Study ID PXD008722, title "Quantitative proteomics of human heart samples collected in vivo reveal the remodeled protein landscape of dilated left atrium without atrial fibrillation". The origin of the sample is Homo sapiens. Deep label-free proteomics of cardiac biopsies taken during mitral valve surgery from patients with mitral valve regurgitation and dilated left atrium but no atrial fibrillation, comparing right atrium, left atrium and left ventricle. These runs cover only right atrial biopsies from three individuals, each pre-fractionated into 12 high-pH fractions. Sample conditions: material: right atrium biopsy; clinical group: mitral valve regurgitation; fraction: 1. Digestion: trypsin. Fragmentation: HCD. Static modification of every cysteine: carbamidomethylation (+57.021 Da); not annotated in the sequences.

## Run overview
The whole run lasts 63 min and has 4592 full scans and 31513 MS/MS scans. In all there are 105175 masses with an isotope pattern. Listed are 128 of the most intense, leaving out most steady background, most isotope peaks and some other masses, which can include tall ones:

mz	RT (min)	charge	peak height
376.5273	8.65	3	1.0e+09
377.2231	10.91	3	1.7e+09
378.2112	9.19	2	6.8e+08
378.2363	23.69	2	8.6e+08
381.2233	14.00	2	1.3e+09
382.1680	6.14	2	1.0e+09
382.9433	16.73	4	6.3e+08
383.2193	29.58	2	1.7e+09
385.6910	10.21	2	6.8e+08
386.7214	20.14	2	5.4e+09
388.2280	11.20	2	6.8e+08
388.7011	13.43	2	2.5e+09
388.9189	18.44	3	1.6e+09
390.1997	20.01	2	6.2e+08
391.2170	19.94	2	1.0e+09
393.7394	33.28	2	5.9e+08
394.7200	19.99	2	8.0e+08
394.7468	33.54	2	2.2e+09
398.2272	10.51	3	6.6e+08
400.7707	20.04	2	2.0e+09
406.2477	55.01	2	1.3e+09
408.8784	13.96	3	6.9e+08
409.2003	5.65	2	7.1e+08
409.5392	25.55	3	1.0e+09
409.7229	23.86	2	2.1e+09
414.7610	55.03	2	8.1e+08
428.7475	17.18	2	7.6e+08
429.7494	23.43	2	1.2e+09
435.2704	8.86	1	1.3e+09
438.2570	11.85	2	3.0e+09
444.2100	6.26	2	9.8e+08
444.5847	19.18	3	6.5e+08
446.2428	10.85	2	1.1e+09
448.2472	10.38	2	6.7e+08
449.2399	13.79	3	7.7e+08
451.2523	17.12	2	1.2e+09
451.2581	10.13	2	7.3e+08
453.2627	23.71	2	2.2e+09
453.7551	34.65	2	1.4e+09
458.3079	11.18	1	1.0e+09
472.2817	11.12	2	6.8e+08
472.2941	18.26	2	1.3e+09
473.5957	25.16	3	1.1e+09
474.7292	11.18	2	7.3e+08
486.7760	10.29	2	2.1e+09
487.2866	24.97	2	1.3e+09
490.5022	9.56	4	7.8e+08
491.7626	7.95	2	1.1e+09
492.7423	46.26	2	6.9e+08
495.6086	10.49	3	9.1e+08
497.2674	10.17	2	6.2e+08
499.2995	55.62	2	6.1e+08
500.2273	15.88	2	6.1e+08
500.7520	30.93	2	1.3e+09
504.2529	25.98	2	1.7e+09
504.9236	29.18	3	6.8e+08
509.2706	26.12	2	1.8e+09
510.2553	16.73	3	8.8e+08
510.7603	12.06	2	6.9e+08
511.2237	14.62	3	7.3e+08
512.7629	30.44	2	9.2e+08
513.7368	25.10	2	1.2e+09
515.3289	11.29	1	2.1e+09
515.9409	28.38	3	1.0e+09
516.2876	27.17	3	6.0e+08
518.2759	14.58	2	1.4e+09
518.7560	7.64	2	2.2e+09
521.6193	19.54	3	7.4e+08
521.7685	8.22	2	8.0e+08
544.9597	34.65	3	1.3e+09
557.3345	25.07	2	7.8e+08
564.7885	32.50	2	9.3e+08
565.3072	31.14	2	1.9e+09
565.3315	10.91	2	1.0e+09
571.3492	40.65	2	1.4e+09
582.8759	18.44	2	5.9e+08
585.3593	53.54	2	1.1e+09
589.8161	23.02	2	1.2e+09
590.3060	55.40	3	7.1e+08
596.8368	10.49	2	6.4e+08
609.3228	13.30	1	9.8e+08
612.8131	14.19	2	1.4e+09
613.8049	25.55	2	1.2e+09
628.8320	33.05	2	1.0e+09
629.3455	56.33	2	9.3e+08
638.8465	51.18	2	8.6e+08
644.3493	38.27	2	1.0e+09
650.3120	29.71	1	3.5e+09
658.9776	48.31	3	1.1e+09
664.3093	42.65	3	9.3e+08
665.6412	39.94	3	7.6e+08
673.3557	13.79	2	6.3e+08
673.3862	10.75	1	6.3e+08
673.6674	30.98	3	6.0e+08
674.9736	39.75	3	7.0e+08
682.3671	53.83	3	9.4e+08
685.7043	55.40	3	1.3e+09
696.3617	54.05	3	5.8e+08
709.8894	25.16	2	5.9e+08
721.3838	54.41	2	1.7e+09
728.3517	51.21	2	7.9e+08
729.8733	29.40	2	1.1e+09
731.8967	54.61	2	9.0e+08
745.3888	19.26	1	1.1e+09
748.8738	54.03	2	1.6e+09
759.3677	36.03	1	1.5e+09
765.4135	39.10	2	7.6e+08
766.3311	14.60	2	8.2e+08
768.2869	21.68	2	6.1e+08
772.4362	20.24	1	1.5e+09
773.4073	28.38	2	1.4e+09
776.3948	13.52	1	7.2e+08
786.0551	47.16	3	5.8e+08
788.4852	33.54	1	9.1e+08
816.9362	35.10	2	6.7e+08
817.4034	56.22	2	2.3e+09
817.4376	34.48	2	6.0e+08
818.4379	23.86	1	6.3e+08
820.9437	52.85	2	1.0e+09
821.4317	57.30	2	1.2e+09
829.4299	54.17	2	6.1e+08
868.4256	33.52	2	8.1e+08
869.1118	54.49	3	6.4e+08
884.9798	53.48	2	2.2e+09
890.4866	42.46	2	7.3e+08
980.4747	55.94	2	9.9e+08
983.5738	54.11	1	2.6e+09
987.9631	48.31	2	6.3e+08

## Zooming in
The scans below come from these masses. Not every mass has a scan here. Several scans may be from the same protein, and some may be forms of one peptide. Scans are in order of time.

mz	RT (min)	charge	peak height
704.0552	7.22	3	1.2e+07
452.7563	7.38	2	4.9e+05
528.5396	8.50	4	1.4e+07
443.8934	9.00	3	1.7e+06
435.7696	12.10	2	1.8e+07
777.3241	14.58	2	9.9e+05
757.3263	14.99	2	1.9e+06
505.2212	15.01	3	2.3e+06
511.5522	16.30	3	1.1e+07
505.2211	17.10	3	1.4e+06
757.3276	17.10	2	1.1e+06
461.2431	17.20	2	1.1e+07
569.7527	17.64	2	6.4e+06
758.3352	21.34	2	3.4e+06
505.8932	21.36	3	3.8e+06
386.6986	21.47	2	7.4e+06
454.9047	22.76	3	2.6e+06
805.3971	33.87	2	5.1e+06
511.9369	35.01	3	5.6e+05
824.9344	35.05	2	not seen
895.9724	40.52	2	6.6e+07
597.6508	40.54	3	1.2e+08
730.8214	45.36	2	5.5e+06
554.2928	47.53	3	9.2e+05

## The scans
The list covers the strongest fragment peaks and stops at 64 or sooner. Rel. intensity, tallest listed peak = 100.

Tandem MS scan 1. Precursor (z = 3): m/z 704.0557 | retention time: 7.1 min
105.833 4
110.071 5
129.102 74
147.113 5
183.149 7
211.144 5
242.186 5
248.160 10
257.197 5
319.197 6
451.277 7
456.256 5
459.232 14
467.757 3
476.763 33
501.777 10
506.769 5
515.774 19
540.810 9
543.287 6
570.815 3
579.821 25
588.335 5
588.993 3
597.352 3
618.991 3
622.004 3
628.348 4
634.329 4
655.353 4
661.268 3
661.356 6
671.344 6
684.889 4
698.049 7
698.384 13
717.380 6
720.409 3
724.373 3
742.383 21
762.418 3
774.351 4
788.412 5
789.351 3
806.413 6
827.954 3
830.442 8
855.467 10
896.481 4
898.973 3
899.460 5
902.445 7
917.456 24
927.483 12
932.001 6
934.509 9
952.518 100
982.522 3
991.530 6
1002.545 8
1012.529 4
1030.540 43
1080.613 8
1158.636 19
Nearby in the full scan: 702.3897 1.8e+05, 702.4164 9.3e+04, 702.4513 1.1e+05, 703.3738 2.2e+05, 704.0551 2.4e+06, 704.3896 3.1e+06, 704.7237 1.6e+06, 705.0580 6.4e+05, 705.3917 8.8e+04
Ions assigned: 147.113 is y1 +K | 248.160 is y2 +T | 319.197 is y3 +A | 456.256 is y4 +H | 543.287 is y5 +S | 671.344 is y6 +Q | 742.383 is y7 +A | 855.467 is y8 +L | 952.518 is y9 +P | 476.763 is y9 2+ | 1080.613 is y10 +K | 540.810 is y10 2+ | 597.352 is y11 2+ +I | 830.442 is y15 2+ | 898.973 is y16 2+ +H | 927.483 is y17 2+ +G | 991.530 is y18 2+ +K | 661.356 is y18 3+ | 257.197 is b2 +KK | 129.102 is b2 2+ | 451.277 is b4 +GH | 588.335 is b5 +H | 717.380 is b6 +E | 788.412 is b7 +A | 917.456 is b8 +E | 459.232 is b8 2+ | 1030.540 is b9 +I | 515.774 is b9 2+ | 1158.636 is b10 +K | 579.821 is b10 2+ | 628.348 is b11 2+ +P | 684.889 is b12 2+ +L | 720.409 is b13 2+ +A | 827.954 is b15 2+ +QS | 896.481 is b16 2+ +H | 932.001 is b17 2+ +A | 982.522 is b18 2+ +T | 724.373 is y7-H2O | 934.509 is y9-H2O | 467.757 is y9-H2O 2+ | 1012.529 is b9-H2O | 506.769 is b9-H2O 2+ | 570.815 is b10-H2O 2+ | 1002.545 is a9 | 698.049 is p-H2O 3+ | 698.384 is p-NH3 3+ | 183.149 is int. PL-CO | 211.144 is int. PL | 242.186 is int. IK | 634.329 is int. PLAQSH | 110.071 is immonium H
Candidate sequences:
1) KKGHHEAEIKPLAQSHATK | 0.70
2) KKGHHEAELKPLAQSHATK | 0.30
The I/L forms fit the peaks equally well.
From: Myoglobin (MB, P02144)

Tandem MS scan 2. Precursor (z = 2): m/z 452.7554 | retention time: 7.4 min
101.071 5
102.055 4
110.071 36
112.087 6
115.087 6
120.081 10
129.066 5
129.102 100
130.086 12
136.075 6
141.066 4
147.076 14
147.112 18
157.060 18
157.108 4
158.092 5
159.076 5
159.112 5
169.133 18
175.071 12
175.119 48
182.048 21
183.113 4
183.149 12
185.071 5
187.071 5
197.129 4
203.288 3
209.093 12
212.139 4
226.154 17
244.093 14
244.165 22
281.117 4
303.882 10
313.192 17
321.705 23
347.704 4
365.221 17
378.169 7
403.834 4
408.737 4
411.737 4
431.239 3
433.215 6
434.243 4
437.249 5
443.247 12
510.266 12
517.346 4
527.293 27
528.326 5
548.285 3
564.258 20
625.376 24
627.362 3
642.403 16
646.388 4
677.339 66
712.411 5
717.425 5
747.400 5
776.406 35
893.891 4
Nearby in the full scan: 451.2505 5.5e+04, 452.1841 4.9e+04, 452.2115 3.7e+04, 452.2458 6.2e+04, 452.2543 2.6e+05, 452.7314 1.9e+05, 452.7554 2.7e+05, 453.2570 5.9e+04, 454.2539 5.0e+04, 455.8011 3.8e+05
Ions assigned: 175.119 is y1 +R | 433.215 is y4 +SNG | 564.258 is y5 +M | 677.339 is y6 +I | 776.406 is y7 +V | 157.108 is y1-H2O | 158.092 is y1-NH3 | 112.087 is immonium R-NH3
Candidate sequences:
1) KVIMSNGR | 0.90
From: ATP-binding cassette sub-family A member 6 (ABCA6, Q8N139)

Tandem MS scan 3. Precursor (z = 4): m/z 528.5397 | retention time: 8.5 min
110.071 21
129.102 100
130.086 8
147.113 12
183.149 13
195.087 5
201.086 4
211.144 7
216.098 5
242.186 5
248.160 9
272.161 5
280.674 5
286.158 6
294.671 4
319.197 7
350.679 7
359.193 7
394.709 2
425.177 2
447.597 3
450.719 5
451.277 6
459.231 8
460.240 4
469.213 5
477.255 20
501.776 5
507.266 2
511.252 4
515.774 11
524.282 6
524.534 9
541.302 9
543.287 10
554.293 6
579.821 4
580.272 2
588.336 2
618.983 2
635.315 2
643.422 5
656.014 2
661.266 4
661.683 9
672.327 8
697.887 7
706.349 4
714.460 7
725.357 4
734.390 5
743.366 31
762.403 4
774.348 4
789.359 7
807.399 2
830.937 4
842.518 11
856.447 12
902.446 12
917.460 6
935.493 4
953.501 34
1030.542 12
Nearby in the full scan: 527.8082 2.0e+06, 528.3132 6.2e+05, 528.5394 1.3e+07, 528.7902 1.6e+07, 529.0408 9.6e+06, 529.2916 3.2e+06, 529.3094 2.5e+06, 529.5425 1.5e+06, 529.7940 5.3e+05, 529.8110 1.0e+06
Ions assigned: 147.113 is y1 +K | 248.160 is y2 +T | 319.197 is y3 +A | 543.287 is y5 +SH | 672.327 is y6 +Q[Deamidated] | 743.366 is y7 +A | 856.447 is y8 +L | 286.158 is y8 3+ | 953.501 is y9 +P | 477.255 is y9 2+ | 541.302 is y10 2+ +K | 697.887 is y13 2+ +AEI | 762.403 is y14 2+ +E | 830.937 is y15 2+ +H | 554.293 is y15 3+ | 618.983 is y17 3+ +GH | 661.683 is y18 3+ +K | 129.102 is b2 2+ +KK | 451.277 is b4 +GH | 588.336 is b5 +H | 294.671 is b5 2+ | 359.193 is b6 2+ +E | 394.709 is b7 2+ +A | 917.460 is b8 +E | 459.231 is b8 2+ | 1030.542 is b9 +I | 515.774 is b9 2+ | 579.821 is b10 2+ +K | 130.086 is y1-NH3 | 725.357 is y7-H2O | 935.493 is y9-H2O | 350.679 is b6-NH3 2+ | 450.719 is b8-NH3 2+ | 507.266 is b9-NH3 2+ | 524.282 is p-NH3 4+ | 183.149 is int. PL-CO | 195.087 is int. GH | 201.086 is int. EA | 211.144 is int. PL | 242.186 is int. IK | 425.177 is int. AQ[Deamidated]SH | 460.240 is int. KGHH | 635.315 is int. PLAQ[Deamidated]SH | 110.071 is immonium H | 524.534 is p-NH3 4+ M+1
Candidate sequences:
1) KKGHHEAEIKPLAQ[Deamidated]SHATK | 0.70
2) KKGHHEAELKPLAQ[Deamidated]SHATK | 0.30
The I/L forms fit the peaks equally well.
From: Myoglobin (MB, P02144)

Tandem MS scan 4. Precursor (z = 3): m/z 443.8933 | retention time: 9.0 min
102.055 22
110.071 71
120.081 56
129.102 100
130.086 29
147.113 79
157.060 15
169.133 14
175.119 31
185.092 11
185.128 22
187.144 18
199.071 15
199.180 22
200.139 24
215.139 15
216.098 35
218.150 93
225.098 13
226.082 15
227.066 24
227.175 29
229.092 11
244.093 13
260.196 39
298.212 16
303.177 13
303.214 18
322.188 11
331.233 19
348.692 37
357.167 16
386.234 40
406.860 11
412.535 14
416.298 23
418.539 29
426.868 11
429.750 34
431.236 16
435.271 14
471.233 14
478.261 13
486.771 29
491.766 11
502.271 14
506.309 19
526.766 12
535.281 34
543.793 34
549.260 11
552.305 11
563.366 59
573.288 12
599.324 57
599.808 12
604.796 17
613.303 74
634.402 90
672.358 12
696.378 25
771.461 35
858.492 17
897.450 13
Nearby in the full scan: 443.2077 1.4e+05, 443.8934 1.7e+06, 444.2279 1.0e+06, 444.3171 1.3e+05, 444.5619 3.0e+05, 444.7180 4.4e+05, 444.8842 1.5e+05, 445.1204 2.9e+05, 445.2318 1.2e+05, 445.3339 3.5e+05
Ions assigned: 147.113 is y1 +K | 303.214 is y2 +R | 416.298 is y3 +I | 563.366 is y4 +F | 634.402 is y5 +A | 771.461 is y6 +H | 386.234 is y6 2+ | 858.492 is y7 +S | 429.750 is y7 2+ | 486.771 is y8 2+ +N | 543.793 is y9 2+ +N | 244.093 is b2 +NE | 129.102 is y1-H2O | 130.086 is y1-NH3 | 200.139 is y3-NH3 2+ | 478.261 is y8-NH3 2+ | 535.281 is y9-NH3 2+ | 226.082 is b2-H2O | 227.066 is b2-NH3 | 216.098 is a2 | 225.098 is int. SH | 229.092 is int. NN | 102.055 is immonium E | 110.071 is immonium H | 120.081 is immonium F
Candidate sequences:
1) NENNSHAFIRK | 0.99
From: Sister chromatid cohesion protein PDS5 homolog B (PDS5B, Q9NTI5)

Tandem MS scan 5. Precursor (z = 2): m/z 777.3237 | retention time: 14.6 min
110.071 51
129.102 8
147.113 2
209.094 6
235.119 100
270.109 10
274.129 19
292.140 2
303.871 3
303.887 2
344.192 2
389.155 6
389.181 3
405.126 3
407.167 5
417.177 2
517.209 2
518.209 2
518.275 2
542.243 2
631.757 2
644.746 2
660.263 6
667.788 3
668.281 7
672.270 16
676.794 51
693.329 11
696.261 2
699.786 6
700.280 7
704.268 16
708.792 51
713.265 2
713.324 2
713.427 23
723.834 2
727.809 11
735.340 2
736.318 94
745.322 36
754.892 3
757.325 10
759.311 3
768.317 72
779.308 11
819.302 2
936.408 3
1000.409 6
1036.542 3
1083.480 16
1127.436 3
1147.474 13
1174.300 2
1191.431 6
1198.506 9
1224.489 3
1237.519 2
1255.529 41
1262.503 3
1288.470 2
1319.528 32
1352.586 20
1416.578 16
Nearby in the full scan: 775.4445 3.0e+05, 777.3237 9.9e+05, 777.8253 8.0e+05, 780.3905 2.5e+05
Ions assigned: 147.113 is y1 +K | 735.340 is y7 | 1000.409 is y10 +GAD[Cation:Na] | 1147.474 is y11 +F | 1262.503 is y12 +D | 631.757 is y12 2+ | 1319.528 is y13 +G | 660.263 is y13 2+ | 1416.578 is y14 +P | 708.792 is y14 2+ | 235.119 is b2 +HP | 292.140 is b3 +G | 407.167 is b4 +D | 819.302 is b8 | 704.268 is b14 2+ | 129.102 is y1-H2O | 344.192 is y3-CH4SO | 936.408 is y10-CH4SO | 1083.480 is y11-CH4SO | 1198.506 is y12-CH4SO | 1255.529 is y13-CH4SO | 1352.586 is y14-CH4SO | 676.794 is y14-CH4SO 2+ | 699.786 is y14-H2O 2+ | 700.280 is y14-NH3 2+ | 274.129 is b3-H2O | 389.155 is b4-H2O | 745.322 is p-CH4SO 2+ | 768.317 is p-H2O 2+ | 270.109 is int. PGD | 417.177 is int. PGDF | 110.071 is immonium H
Candidate sequences:
1) HPGDFGADAQGAM[Oxidation]NK and a sodium ion in place of a proton (+21.982 Da), position not fixed by the fragments | 0.90
From: Myoglobin (MB, P02144)

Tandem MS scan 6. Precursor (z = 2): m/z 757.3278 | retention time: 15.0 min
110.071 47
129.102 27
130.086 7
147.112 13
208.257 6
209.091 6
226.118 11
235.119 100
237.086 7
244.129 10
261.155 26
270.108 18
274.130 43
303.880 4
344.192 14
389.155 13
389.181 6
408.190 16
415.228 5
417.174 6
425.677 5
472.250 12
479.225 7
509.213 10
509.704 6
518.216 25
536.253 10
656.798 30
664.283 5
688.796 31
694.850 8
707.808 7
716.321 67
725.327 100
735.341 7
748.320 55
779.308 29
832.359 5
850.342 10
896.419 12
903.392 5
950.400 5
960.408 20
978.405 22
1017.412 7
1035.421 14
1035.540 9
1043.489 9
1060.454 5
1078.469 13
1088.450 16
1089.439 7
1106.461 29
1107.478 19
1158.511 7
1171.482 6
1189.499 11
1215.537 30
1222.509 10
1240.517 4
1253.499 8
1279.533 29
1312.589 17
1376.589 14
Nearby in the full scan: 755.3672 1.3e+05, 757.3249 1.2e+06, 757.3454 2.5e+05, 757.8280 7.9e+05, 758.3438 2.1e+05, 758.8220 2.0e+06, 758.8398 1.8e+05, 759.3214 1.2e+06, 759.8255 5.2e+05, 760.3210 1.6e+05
Relative to scan 5, this peptide measures about 39.99 Da lighter. The peaks in common include scan 5's b2, y1 and y7. Shifted by that mass: that scan's b8 to 779.308, y10 to 960.408, y11 to 1107.478, y12 to 1222.509, y13 to 1279.533.
Ions assigned: 147.112 is y1 +K | 261.155 is y2 +N | 408.190 is y3 +M[Oxidation] | 479.225 is y4 +A | 536.253 is y5 +G | 735.341 is y7 +AQ | 832.359 is y8 +D[Dehydrated] | 903.392 is y9 +A | 960.408 is y10 +G | 1107.478 is y11 +F | 1222.509 is y12 +D | 1279.533 is y13 +G | 1376.589 is y14 +P | 688.796 is y14 2+ | 235.119 is b2 +HP | 779.308 is b8 | 850.342 is b9 +A | 425.677 is b9 2+ | 978.405 is b10 +Q | 1035.421 is b11 +G | 518.216 is b11 2+ | 1106.461 is b12 +A | 1253.499 is b13 +M[Oxidation] | 129.102 is y1-H2O | 130.086 is y1-NH3 | 244.129 is y2-NH3 | 344.192 is y3-CH4SO | 415.228 is y4-CH4SO | 472.250 is y5-CH4SO | 896.419 is y10-CH4SO | 1043.489 is y11-CH4SO | 1158.511 is y12-CH4SO | 1215.537 is y13-CH4SO | 1312.589 is y14-CH4SO | 656.798 is y14-CH4SO 2+ | 274.130 is b3-H2O | 389.155 is b4-H2O | 664.283 is b7-H2O | 1017.412 is b11-H2O | 509.213 is b11-H2O 2+ | 509.704 is b11-NH3 2+ | 1088.450 is b12-H2O | 1089.439 is b12-NH3 | 1189.499 is b13-CH4SO | 1078.469 is a12 | 725.327 is p-CH4SO 2+ | 748.320 is p-H2O 2+ | 270.108 is int. PGD | 417.174 is int. PGDF | 110.071 is immonium H
Candidate sequences:
1) HPGDFGAD[Dehydrated]AQGAM[Oxidation]NK | 0.90
From: Myoglobin (MB, P02144)

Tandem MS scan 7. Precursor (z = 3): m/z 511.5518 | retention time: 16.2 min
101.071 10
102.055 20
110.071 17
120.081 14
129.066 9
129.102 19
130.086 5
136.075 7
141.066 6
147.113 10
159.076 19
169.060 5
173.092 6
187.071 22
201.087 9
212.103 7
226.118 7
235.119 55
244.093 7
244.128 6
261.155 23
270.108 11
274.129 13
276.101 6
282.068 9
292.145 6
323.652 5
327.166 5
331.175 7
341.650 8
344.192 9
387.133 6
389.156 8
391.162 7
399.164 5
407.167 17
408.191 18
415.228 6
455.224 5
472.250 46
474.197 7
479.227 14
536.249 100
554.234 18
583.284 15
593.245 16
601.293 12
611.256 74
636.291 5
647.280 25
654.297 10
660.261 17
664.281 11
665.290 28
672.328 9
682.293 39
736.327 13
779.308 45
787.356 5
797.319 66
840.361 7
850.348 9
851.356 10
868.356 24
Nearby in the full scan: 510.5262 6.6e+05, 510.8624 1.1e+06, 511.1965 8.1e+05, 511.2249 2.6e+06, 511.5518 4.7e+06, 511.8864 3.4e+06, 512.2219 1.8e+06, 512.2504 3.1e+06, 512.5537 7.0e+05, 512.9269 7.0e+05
Against scan 6, the neutral mass is about 18.99 Da heavier. The peaks in common include scan 6's b2, y1, y2, y3, y4 and y5. Moved by the same mass: that scan's y8 to 851.356.
Ions assigned: 147.113 is y1 +K | 261.155 is y2 +N | 408.191 is y3 +M[Oxidation] | 479.227 is y4 +A | 536.249 is y5 +G | 665.290 is y6 +Q[Deamidated] | 736.327 is y7 +A | 851.356 is y8 +D | 235.119 is b2 +HP | 407.167 is b4 +GD | 554.234 is b5 +F | 611.256 is b6 +G | 682.293 is b7 +A | 341.650 is b7 2+ | 797.319 is b8 +D | 399.164 is b8 2+ | 868.356 is b9 +A | 129.102 is y1-H2O | 130.086 is y1-NH3 | 244.128 is y2-NH3 | 344.192 is y3-CH4SO | 391.162 is y3-NH3 | 415.228 is y4-CH4SO | 472.250 is y5-CH4SO | 601.293 is y6-CH4SO | 672.328 is y7-CH4SO | 787.356 is y8-CH4SO | 274.129 is b3-H2O | 389.156 is b4-H2O | 593.245 is b6-H2O | 664.281 is b7-H2O | 779.308 is b8-H2O | 850.348 is b9-H2O | 654.297 is a7 | 840.361 is a9 | 101.071 is int. GA-CO | 129.066 is int. GA | 159.076 is int. AD-CO | 173.092 is int. AQ[Deamidated]-CO | 187.071 is int. AD | 201.087 is int. AQ[Deamidated] | 244.093 is int. GAD | 270.108 is int. PGD | 276.101 is int. GAM[Oxidation] | 474.197 is int. PGDFG | 110.071 is immonium H | 120.081 is immonium F
Candidate sequences:
1) HPGDFGADAQ[Deamidated]GAM[Oxidation]NK | 0.99
From: Myoglobin (MB, P02144)

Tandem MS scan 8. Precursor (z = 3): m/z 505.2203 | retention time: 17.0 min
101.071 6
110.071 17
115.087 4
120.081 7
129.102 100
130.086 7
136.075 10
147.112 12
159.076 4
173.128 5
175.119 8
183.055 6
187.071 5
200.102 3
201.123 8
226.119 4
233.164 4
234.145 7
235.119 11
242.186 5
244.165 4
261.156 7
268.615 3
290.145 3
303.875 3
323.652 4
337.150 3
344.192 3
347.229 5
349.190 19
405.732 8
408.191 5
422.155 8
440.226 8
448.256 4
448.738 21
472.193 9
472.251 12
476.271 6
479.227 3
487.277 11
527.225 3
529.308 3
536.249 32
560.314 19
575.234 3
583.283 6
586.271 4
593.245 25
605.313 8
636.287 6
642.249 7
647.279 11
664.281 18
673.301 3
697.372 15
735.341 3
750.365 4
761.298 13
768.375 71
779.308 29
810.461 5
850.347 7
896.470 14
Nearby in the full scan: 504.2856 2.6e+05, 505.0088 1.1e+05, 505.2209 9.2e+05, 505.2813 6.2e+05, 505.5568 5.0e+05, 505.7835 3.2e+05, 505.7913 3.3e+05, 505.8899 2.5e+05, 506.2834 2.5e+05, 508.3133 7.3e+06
The same neutral mass as scan 6, in a different charge state, but 2 min later. A modification may sit on another residue here, which would move the fragments between the two sites. Shared peaks include scan 6's b8, b9, y1, y2, y3, y4, y5 and y7.
Ions assigned: 147.112 is y1 +K | 261.156 is y2 +N | 408.191 is y3 +M[Oxidation] | 479.227 is y4 +A | 536.249 is y5 +G | 735.341 is y7 +AQ | 235.119 is b2 +HP | 268.615 is b5 2+ +GD[Dehydrated]F | 593.245 is b6 +G | 664.281 is b7 +A | 779.308 is b8 +D | 850.347 is b9 +A | 129.102 is y1-H2O | 130.086 is y1-NH3 | 344.192 is y3-CH4SO | 472.251 is y5-CH4SO | 647.279 is y6-NH3 | 575.234 is b6-H2O | 761.298 is b8-H2O | 636.287 is a7 | 527.225 is int. PGD[Dehydrated]FGA | 101.071 is immonium Q | 110.071 is immonium H | 120.081 is immonium F
Candidate sequences:
1) HPGD[Dehydrated]FGADAQGAM[Oxidation]NK | 0.85
From: Myoglobin (MB, P02144)

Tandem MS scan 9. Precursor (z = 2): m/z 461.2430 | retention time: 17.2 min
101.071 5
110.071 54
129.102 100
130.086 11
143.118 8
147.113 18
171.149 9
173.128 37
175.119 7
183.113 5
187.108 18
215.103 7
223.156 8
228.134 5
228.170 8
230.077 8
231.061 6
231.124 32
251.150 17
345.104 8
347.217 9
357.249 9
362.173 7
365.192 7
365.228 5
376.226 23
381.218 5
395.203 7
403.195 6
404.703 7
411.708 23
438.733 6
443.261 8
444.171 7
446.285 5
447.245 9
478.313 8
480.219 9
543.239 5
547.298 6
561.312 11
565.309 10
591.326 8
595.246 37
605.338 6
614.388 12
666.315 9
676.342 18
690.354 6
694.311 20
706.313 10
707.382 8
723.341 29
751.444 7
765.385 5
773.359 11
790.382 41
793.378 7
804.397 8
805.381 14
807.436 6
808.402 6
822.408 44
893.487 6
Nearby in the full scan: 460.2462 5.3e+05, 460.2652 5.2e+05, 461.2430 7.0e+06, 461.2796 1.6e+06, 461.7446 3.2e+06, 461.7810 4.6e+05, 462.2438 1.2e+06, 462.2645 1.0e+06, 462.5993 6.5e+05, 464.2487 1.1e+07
Ions assigned: -
Candidate sequences: no reliable match

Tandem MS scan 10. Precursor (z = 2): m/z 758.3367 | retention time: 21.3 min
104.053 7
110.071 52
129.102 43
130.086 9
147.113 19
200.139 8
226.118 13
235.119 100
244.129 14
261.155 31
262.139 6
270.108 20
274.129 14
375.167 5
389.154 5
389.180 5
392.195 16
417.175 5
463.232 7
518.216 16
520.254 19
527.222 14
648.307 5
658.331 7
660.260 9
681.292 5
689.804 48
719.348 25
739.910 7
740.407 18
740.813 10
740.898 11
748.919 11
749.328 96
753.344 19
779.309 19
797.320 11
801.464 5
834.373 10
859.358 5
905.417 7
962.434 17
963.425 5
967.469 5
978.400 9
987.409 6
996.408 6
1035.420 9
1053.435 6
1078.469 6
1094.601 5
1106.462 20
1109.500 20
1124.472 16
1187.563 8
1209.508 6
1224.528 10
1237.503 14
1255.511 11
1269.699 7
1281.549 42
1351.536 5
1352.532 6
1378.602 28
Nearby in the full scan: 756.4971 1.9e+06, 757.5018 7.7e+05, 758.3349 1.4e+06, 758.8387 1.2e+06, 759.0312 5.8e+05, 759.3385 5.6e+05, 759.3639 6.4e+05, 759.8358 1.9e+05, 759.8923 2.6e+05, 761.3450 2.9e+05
Against scan 6, this peptide measures about 2.02 Da heavier. The peaks in common include scan 6's b2, y1 and y2. Moved by the same mass: that scan's b13 to 1255.511, y8 to 834.373, y9 to 905.417, y10 to 962.434, y11 to 1109.500.
Ions assigned: 147.113 is y1 +K | 261.155 is y2 +N | 392.195 is y3 +M | 463.232 is y4 +A | 520.254 is y5 +G | 648.307 is y6 +Q | 719.348 is y7 +A | 834.373 is y8 +D | 905.417 is y9 +A | 962.434 is y10 +G | 1109.500 is y11 +F | 1224.528 is y12 +D | 1281.549 is y13 +G | 1378.602 is y14 +P | 689.804 is y14 2+ | 235.119 is b2 +HP | 797.320 is b8 | 996.408 is b10 +AQ | 1053.435 is b11 +G | 527.222 is b11 2+ | 1124.472 is b12 +A | 1255.511 is b13 +M | 129.102 is y1-H2O | 130.086 is y1-NH3 | 244.129 is y2-NH3 | 375.167 is y3-NH3 | 681.292 is y14-NH3 2+ | 274.129 is b3-H2O | 389.154 is b4-H2O | 779.309 is b8-H2O | 978.400 is b10-H2O | 1035.420 is b11-H2O | 518.216 is b11-H2O 2+ | 1106.462 is b12-H2O | 1237.503 is b13-H2O | 1351.536 is b14-H2O | 1352.532 is b14-NH3 | 749.328 is p-H2O 2+ | 270.108 is int. PGD | 417.175 is int. PGDF | 104.053 is immonium M | 110.071 is immonium H
Candidate sequences:
1) HPGDFGADAQGAMNK | 0.99
From: Myoglobin (MB, P02144)

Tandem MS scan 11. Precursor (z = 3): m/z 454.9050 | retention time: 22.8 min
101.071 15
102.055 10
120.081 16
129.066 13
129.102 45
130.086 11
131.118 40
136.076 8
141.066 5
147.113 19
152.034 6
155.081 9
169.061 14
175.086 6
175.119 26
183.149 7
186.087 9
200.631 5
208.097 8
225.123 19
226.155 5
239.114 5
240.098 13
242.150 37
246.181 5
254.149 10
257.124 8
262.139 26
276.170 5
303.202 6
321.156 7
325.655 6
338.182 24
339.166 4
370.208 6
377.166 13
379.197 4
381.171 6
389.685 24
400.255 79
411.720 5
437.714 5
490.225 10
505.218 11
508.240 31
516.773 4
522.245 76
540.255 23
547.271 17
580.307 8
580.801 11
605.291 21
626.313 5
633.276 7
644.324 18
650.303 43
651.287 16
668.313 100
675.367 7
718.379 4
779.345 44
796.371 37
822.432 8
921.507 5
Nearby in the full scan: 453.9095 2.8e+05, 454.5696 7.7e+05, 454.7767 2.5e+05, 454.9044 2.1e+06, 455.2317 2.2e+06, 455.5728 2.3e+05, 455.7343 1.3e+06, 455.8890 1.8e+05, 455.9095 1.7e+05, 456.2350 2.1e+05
Ions assigned: 147.113 is y1 +K | 262.139 is y2 +D | 377.166 is y3 +N[Deamidated] | 547.271 is y5 +GL | 675.367 is y6 +K | 822.432 is y7 +F | 411.720 is y7 2+ | 921.507 is y8 +V | 186.087 is b2 +GQ | 129.102 is y1-H2O | 130.086 is y1-NH3 | 516.773 is y9-NH3 2+ | 580.307 is y10-H2O 2+ | 580.801 is y10-NH3 2+ | 169.061 is b2-NH3 | 101.071 is immonium Q | 120.081 is immonium F
Candidate sequences:
1) GQQQVFKGLN[Deamidated]DK | 0.99
From: Trifunctional enzyme subunit alpha, mitochondrial (HADHA, P40939)

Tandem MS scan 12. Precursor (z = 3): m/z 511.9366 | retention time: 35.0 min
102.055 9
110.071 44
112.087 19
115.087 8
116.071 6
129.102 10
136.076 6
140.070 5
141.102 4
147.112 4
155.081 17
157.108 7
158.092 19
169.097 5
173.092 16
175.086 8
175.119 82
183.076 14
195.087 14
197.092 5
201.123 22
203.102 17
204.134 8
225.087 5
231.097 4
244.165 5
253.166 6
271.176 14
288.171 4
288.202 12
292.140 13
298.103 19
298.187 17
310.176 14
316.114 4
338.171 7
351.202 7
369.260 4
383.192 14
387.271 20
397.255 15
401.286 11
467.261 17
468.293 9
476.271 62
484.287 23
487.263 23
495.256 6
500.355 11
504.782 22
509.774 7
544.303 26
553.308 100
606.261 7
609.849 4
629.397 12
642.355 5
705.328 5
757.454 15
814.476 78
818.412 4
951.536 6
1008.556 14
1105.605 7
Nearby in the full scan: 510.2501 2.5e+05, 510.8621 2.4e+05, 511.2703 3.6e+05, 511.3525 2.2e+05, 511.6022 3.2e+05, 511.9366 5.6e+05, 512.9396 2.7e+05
Ions assigned: 175.119 is y1 +R | 288.202 is y2 +I | 401.286 is y3 +L | 500.355 is y4 +V | 629.397 is y5 +E | 757.454 is y6 +Q | 814.476 is y7 +G | 951.536 is y8 +H | 476.271 is y8 2+ | 1008.556 is y9 +G | 504.782 is y9 2+ | 1105.605 is y10 +P | 553.308 is y10 2+ | 609.849 is y11 2+ +I | 316.114 is b3 +EAD | 157.108 is y1-H2O | 158.092 is y1-NH3 | 271.176 is y2-NH3 | 467.261 is y8-H2O 2+ | 544.303 is y10-H2O 2+ | 183.076 is b2-H2O | 298.103 is b3-H2O | 102.055 is a1 | 173.092 is a2 | 155.081 is int. PG | 195.087 is int. GH | 292.140 is int. PGH | 383.192 is int. DIPG | 606.261 is int. PGHGQE | 110.071 is immonium H | 112.087 is immonium R-NH3
Candidate sequences:
1) EADIPGHGQEVLIR | 0.99
From: Myoglobin (MB, P02144)

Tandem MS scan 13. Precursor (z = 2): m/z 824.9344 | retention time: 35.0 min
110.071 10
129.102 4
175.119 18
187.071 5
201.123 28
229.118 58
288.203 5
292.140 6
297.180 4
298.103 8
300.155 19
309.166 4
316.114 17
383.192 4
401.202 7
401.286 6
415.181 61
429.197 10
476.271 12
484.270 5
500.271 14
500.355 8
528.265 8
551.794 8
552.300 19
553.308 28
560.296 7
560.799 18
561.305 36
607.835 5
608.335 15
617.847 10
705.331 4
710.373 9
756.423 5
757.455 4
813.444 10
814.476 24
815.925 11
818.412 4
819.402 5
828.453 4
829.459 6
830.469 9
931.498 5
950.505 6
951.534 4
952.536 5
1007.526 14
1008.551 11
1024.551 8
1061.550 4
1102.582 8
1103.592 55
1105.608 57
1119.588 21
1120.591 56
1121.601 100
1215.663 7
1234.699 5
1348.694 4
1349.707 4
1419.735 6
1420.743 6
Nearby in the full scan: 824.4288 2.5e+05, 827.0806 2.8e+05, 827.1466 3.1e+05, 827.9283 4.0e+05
Compared with scan 12, this peptide measures about 115.07 Da heavier. Recurring here: scan 12's y2, y3, y4, y6, y7, y8, y8 2+ and y9.
Ions assigned: 175.119 is y1 +R | 288.203 is y2 +I | 401.286 is y3 +L | 500.355 is y4 +V | 757.455 is y6 +QE | 814.476 is y7 +G | 951.534 is y8 +H | 476.271 is y8 2+ | 1008.551 is y9 +G | 1121.601 is y10 +P[Oxidation] | 561.305 is y10 2+ | 617.847 is y11 2+ +I | 1349.707 is y12 +D | 1420.743 is y13 +A | 229.118 is b2 +VE | 300.155 is b3 +A | 415.181 is b4 +D | 528.265 is b5 +I | 1103.592 is y10-H2O | 552.300 is y10-H2O 2+ | 201.123 is a2 | 500.271 is a5 | 815.925 is p-H2O 2+ | 187.071 is int. AD | 298.103 is int. EAD-H2O | 316.114 is int. EAD | 429.197 is int. EADI | 110.071 is immonium H | 952.536 is y8 M+1
Candidate sequences:
1) VEADIP[Oxidation]GHGQEVLIR | 0.65
From: Myoglobin (MB, P02144), if the peptide is right

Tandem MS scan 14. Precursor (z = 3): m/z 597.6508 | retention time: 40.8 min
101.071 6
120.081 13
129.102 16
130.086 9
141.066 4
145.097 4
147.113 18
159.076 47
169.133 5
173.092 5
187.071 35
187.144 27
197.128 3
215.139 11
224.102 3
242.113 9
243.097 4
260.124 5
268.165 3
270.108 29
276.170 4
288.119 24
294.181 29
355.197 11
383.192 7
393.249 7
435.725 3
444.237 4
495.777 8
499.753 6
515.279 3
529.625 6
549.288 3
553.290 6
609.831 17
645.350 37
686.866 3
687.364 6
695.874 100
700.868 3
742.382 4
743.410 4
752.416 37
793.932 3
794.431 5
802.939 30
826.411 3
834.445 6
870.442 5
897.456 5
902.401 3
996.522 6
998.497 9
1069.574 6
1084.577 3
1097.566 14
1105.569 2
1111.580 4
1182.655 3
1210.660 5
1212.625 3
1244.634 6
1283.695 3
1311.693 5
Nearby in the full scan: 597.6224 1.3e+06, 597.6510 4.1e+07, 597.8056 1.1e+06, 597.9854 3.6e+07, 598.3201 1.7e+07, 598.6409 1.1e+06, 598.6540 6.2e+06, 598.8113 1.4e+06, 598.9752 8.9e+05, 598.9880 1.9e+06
Ions assigned: 147.113 is y1 +K | 294.181 is y2 +F | 393.249 is y3 +V | 197.128 is y3 2+ | 834.445 is y7 | 495.777 is y8 2+ +R | 1105.569 is y9 +D | 553.290 is y9 2+ | 609.831 is y10 2+ +L | 645.350 is y11 2+ +A | 695.874 is y12 2+ +T | 752.416 is y13 2+ +L | 802.939 is y14 2+ +T | 187.071 is b2 +DA | 288.119 is b3 +T | 129.102 is y1-H2O | 130.086 is y1-NH3 | 276.170 is y2-H2O | 686.866 is y12-H2O 2+ | 687.364 is y12-NH3 2+ | 743.410 is y13-H2O 2+ | 793.932 is y14-H2O 2+ | 794.431 is y14-NH3 2+ | 270.108 is b3-H2O | 383.192 is b4-H2O | 159.076 is a2 | 260.124 is a3 | 145.097 is int. AT-CO | 173.092 is int. AT | 187.144 is int. TL-CO | 215.139 is int. TL | 101.071 is immonium Q | 120.081 is immonium F
Candidate sequences:
1) DATLTALDRGQQQVFK | 0.99
From: Trifunctional enzyme subunit alpha, mitochondrial (HADHA, P40939)

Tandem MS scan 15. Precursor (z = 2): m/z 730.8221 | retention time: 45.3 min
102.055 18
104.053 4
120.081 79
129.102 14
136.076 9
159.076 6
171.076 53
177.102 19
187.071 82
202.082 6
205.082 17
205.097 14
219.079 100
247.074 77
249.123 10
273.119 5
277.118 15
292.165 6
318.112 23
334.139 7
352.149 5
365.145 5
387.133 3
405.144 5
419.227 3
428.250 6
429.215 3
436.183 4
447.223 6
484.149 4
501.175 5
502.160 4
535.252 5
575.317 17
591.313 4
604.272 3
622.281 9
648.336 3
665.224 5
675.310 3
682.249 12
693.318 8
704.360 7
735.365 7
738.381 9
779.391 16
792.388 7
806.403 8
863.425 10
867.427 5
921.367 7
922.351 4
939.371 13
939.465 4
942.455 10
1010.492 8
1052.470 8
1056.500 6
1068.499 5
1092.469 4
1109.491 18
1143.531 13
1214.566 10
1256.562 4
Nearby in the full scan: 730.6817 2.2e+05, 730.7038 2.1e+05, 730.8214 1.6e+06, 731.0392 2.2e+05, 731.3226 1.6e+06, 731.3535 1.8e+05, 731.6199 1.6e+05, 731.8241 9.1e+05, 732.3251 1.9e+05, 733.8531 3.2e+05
Ions assigned: 205.082 is y2 +Q[Deamidated]G | 352.149 is y3 +F | 779.391 is y7 | 942.455 is y8 +Y | 1056.500 is y9 +N | 1143.531 is y10 +S | 1214.566 is y11 +A | 247.074 is b2 +DM | 318.112 is b3 +A | 405.144 is b4 +S | 682.249 is b6 +NY | 1052.470 is b9 +KEL | 1109.491 is b10 +G | 1256.562 is b11 +F | 187.071 is y2-H2O | 334.139 is y3-H2O | 387.133 is b4-H2O | 501.175 is b5-H2O | 502.160 is b5-NH3 | 665.224 is b6-NH3 | 922.351 is b8-NH3 | 1092.469 is b10-NH3 | 219.079 is a2 | 159.076 is int. AS | 177.102 is int. GF-CO | 202.082 is int. SN | 205.097 is int. GF | 249.123 is int. FQ[Deamidated]-CO | 273.119 is int. ASN | 277.118 is int. FQ[Deamidated] | 292.165 is int. YK | 365.145 is int. SNY | 428.250 is int. KELG | 436.183 is int. ASNY | 447.223 is int. ELGF | 535.252 is int. NYKE | 102.055 is immonium E | 104.053 is immonium M | 120.081 is immonium F | 136.076 is immonium Y
Candidate sequences:
1) DMASNYKELGFQ[Deamidated]G | 0.99
From: Myoglobin (MB, P02144)

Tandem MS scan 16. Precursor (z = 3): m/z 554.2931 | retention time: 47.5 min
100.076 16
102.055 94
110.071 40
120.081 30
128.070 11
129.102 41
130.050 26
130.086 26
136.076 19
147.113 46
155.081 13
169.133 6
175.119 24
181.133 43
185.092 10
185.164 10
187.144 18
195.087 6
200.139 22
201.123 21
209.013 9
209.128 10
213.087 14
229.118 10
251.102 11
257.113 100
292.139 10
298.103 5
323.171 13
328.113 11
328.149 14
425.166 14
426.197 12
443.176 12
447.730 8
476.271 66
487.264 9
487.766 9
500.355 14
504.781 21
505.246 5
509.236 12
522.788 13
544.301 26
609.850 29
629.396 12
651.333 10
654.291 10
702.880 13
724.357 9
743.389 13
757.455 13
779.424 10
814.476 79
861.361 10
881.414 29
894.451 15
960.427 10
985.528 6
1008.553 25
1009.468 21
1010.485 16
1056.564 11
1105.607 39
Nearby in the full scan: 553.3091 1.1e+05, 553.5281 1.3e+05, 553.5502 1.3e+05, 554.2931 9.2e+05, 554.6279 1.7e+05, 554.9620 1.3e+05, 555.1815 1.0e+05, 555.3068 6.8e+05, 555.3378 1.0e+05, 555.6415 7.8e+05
Compared with scan 12, this peptide measures about 127.07 Da heavier. The peaks in common include scan 12's y5, y6, y7, y8 2+, y9, y9 2+, y10 and y11 2+. Moved by the same mass: scan 12's b3 to 443.176 (b4 here).
Ions assigned: 175.119 is y1 +R | 500.355 is y4 +VLI | 629.396 is y5 +E | 757.455 is y6 +Q | 814.476 is y7 +G | 476.271 is y8 2+ +H | 1008.553 is y9 +G | 504.781 is y9 2+ | 1105.607 is y10 +P | 609.850 is y11 2+ +I | 702.880 is y13 2+ +AD | 128.070 is b1 +[Formyl]-V | 257.113 is b2 +E | 328.149 is b3 +A | 443.176 is b4 +D | 544.301 is y10-H2O 2+ | 425.166 is b4-H2O | 100.076 is a1 | 229.118 is a2 | 155.081 is int. PG | 195.087 is int. GH | 292.139 is int. PGH | 102.055 is immonium E | 110.071 is immonium H
Candidate sequences:
1) [Formyl]-VEADIPGHGQEVLIR | 0.80
From: Myoglobin (MB, P02144), if the peptide is right

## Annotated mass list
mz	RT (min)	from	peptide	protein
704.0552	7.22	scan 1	KKGHHEAEIKPLAQSHATK (I or L uncertain)	MB
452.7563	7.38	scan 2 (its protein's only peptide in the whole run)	KVIMSNGR	ABCA6 (rests on one peptide)
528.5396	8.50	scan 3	KKGHHEAEIKPLAQ[Deamidated]SHATK (I or L uncertain)	MB
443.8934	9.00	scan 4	NENNSHAFIRK	PDS5B
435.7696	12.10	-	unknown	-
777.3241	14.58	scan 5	HPGDFGADAQGAM[Oxidation]NK plus a sodium ion in place of a proton (+21.982 Da), site not determined	MB
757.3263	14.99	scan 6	HPGDFGAD[Dehydrated]AQGAM[Oxidation]NK	MB
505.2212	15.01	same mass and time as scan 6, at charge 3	HPGDFGAD[Dehydrated]AQGAM[Oxidation]NK	MB
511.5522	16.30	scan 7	HPGDFGADAQ[Deamidated]GAM[Oxidation]NK	MB
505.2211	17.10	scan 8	HPGD[Dehydrated]FGADAQGAM[Oxidation]NK	MB
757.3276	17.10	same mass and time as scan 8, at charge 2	HPGD[Dehydrated]FGADAQGAM[Oxidation]NK	MB
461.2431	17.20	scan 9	unknown	-
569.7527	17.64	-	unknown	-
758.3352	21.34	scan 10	HPGDFGADAQGAMNK	MB
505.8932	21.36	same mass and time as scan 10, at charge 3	HPGDFGADAQGAMNK	MB
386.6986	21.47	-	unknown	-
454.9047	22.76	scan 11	GQQQVFKGLN[Deamidated]DK	HADHA
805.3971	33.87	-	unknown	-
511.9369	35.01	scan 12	EADIPGHGQEVLIR	MB
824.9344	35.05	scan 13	VEADIP[Oxidation]GHGQEVLIR (uncertain)	MB, if the peptide is right
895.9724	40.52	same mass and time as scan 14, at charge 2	DATLTALDRGQQQVFK	HADHA
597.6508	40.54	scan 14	DATLTALDRGQQQVFK	HADHA
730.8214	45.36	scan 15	DMASNYKELGFQ[Deamidated]G	MB
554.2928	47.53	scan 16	[Formyl]-VEADIPGHGQEVLIR (uncertain)	MB, if the peptide is right

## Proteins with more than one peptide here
- Scans 1, 3, 5, 6, 7, 8, 10, 12 and 15: 4 peptides of Myoglobin (MB, P02144). These scans cover residues 19-32, 79-97, 120-134 and 142-154 of its 154 residues. Scans 13 and 16 may belong here too.
- Scans 11 and 14: 2 peptides of Trifunctional enzyme subunit alpha, mitochondrial (HADHA, P40939). These scans cover residues 391-411 of its 763 residues.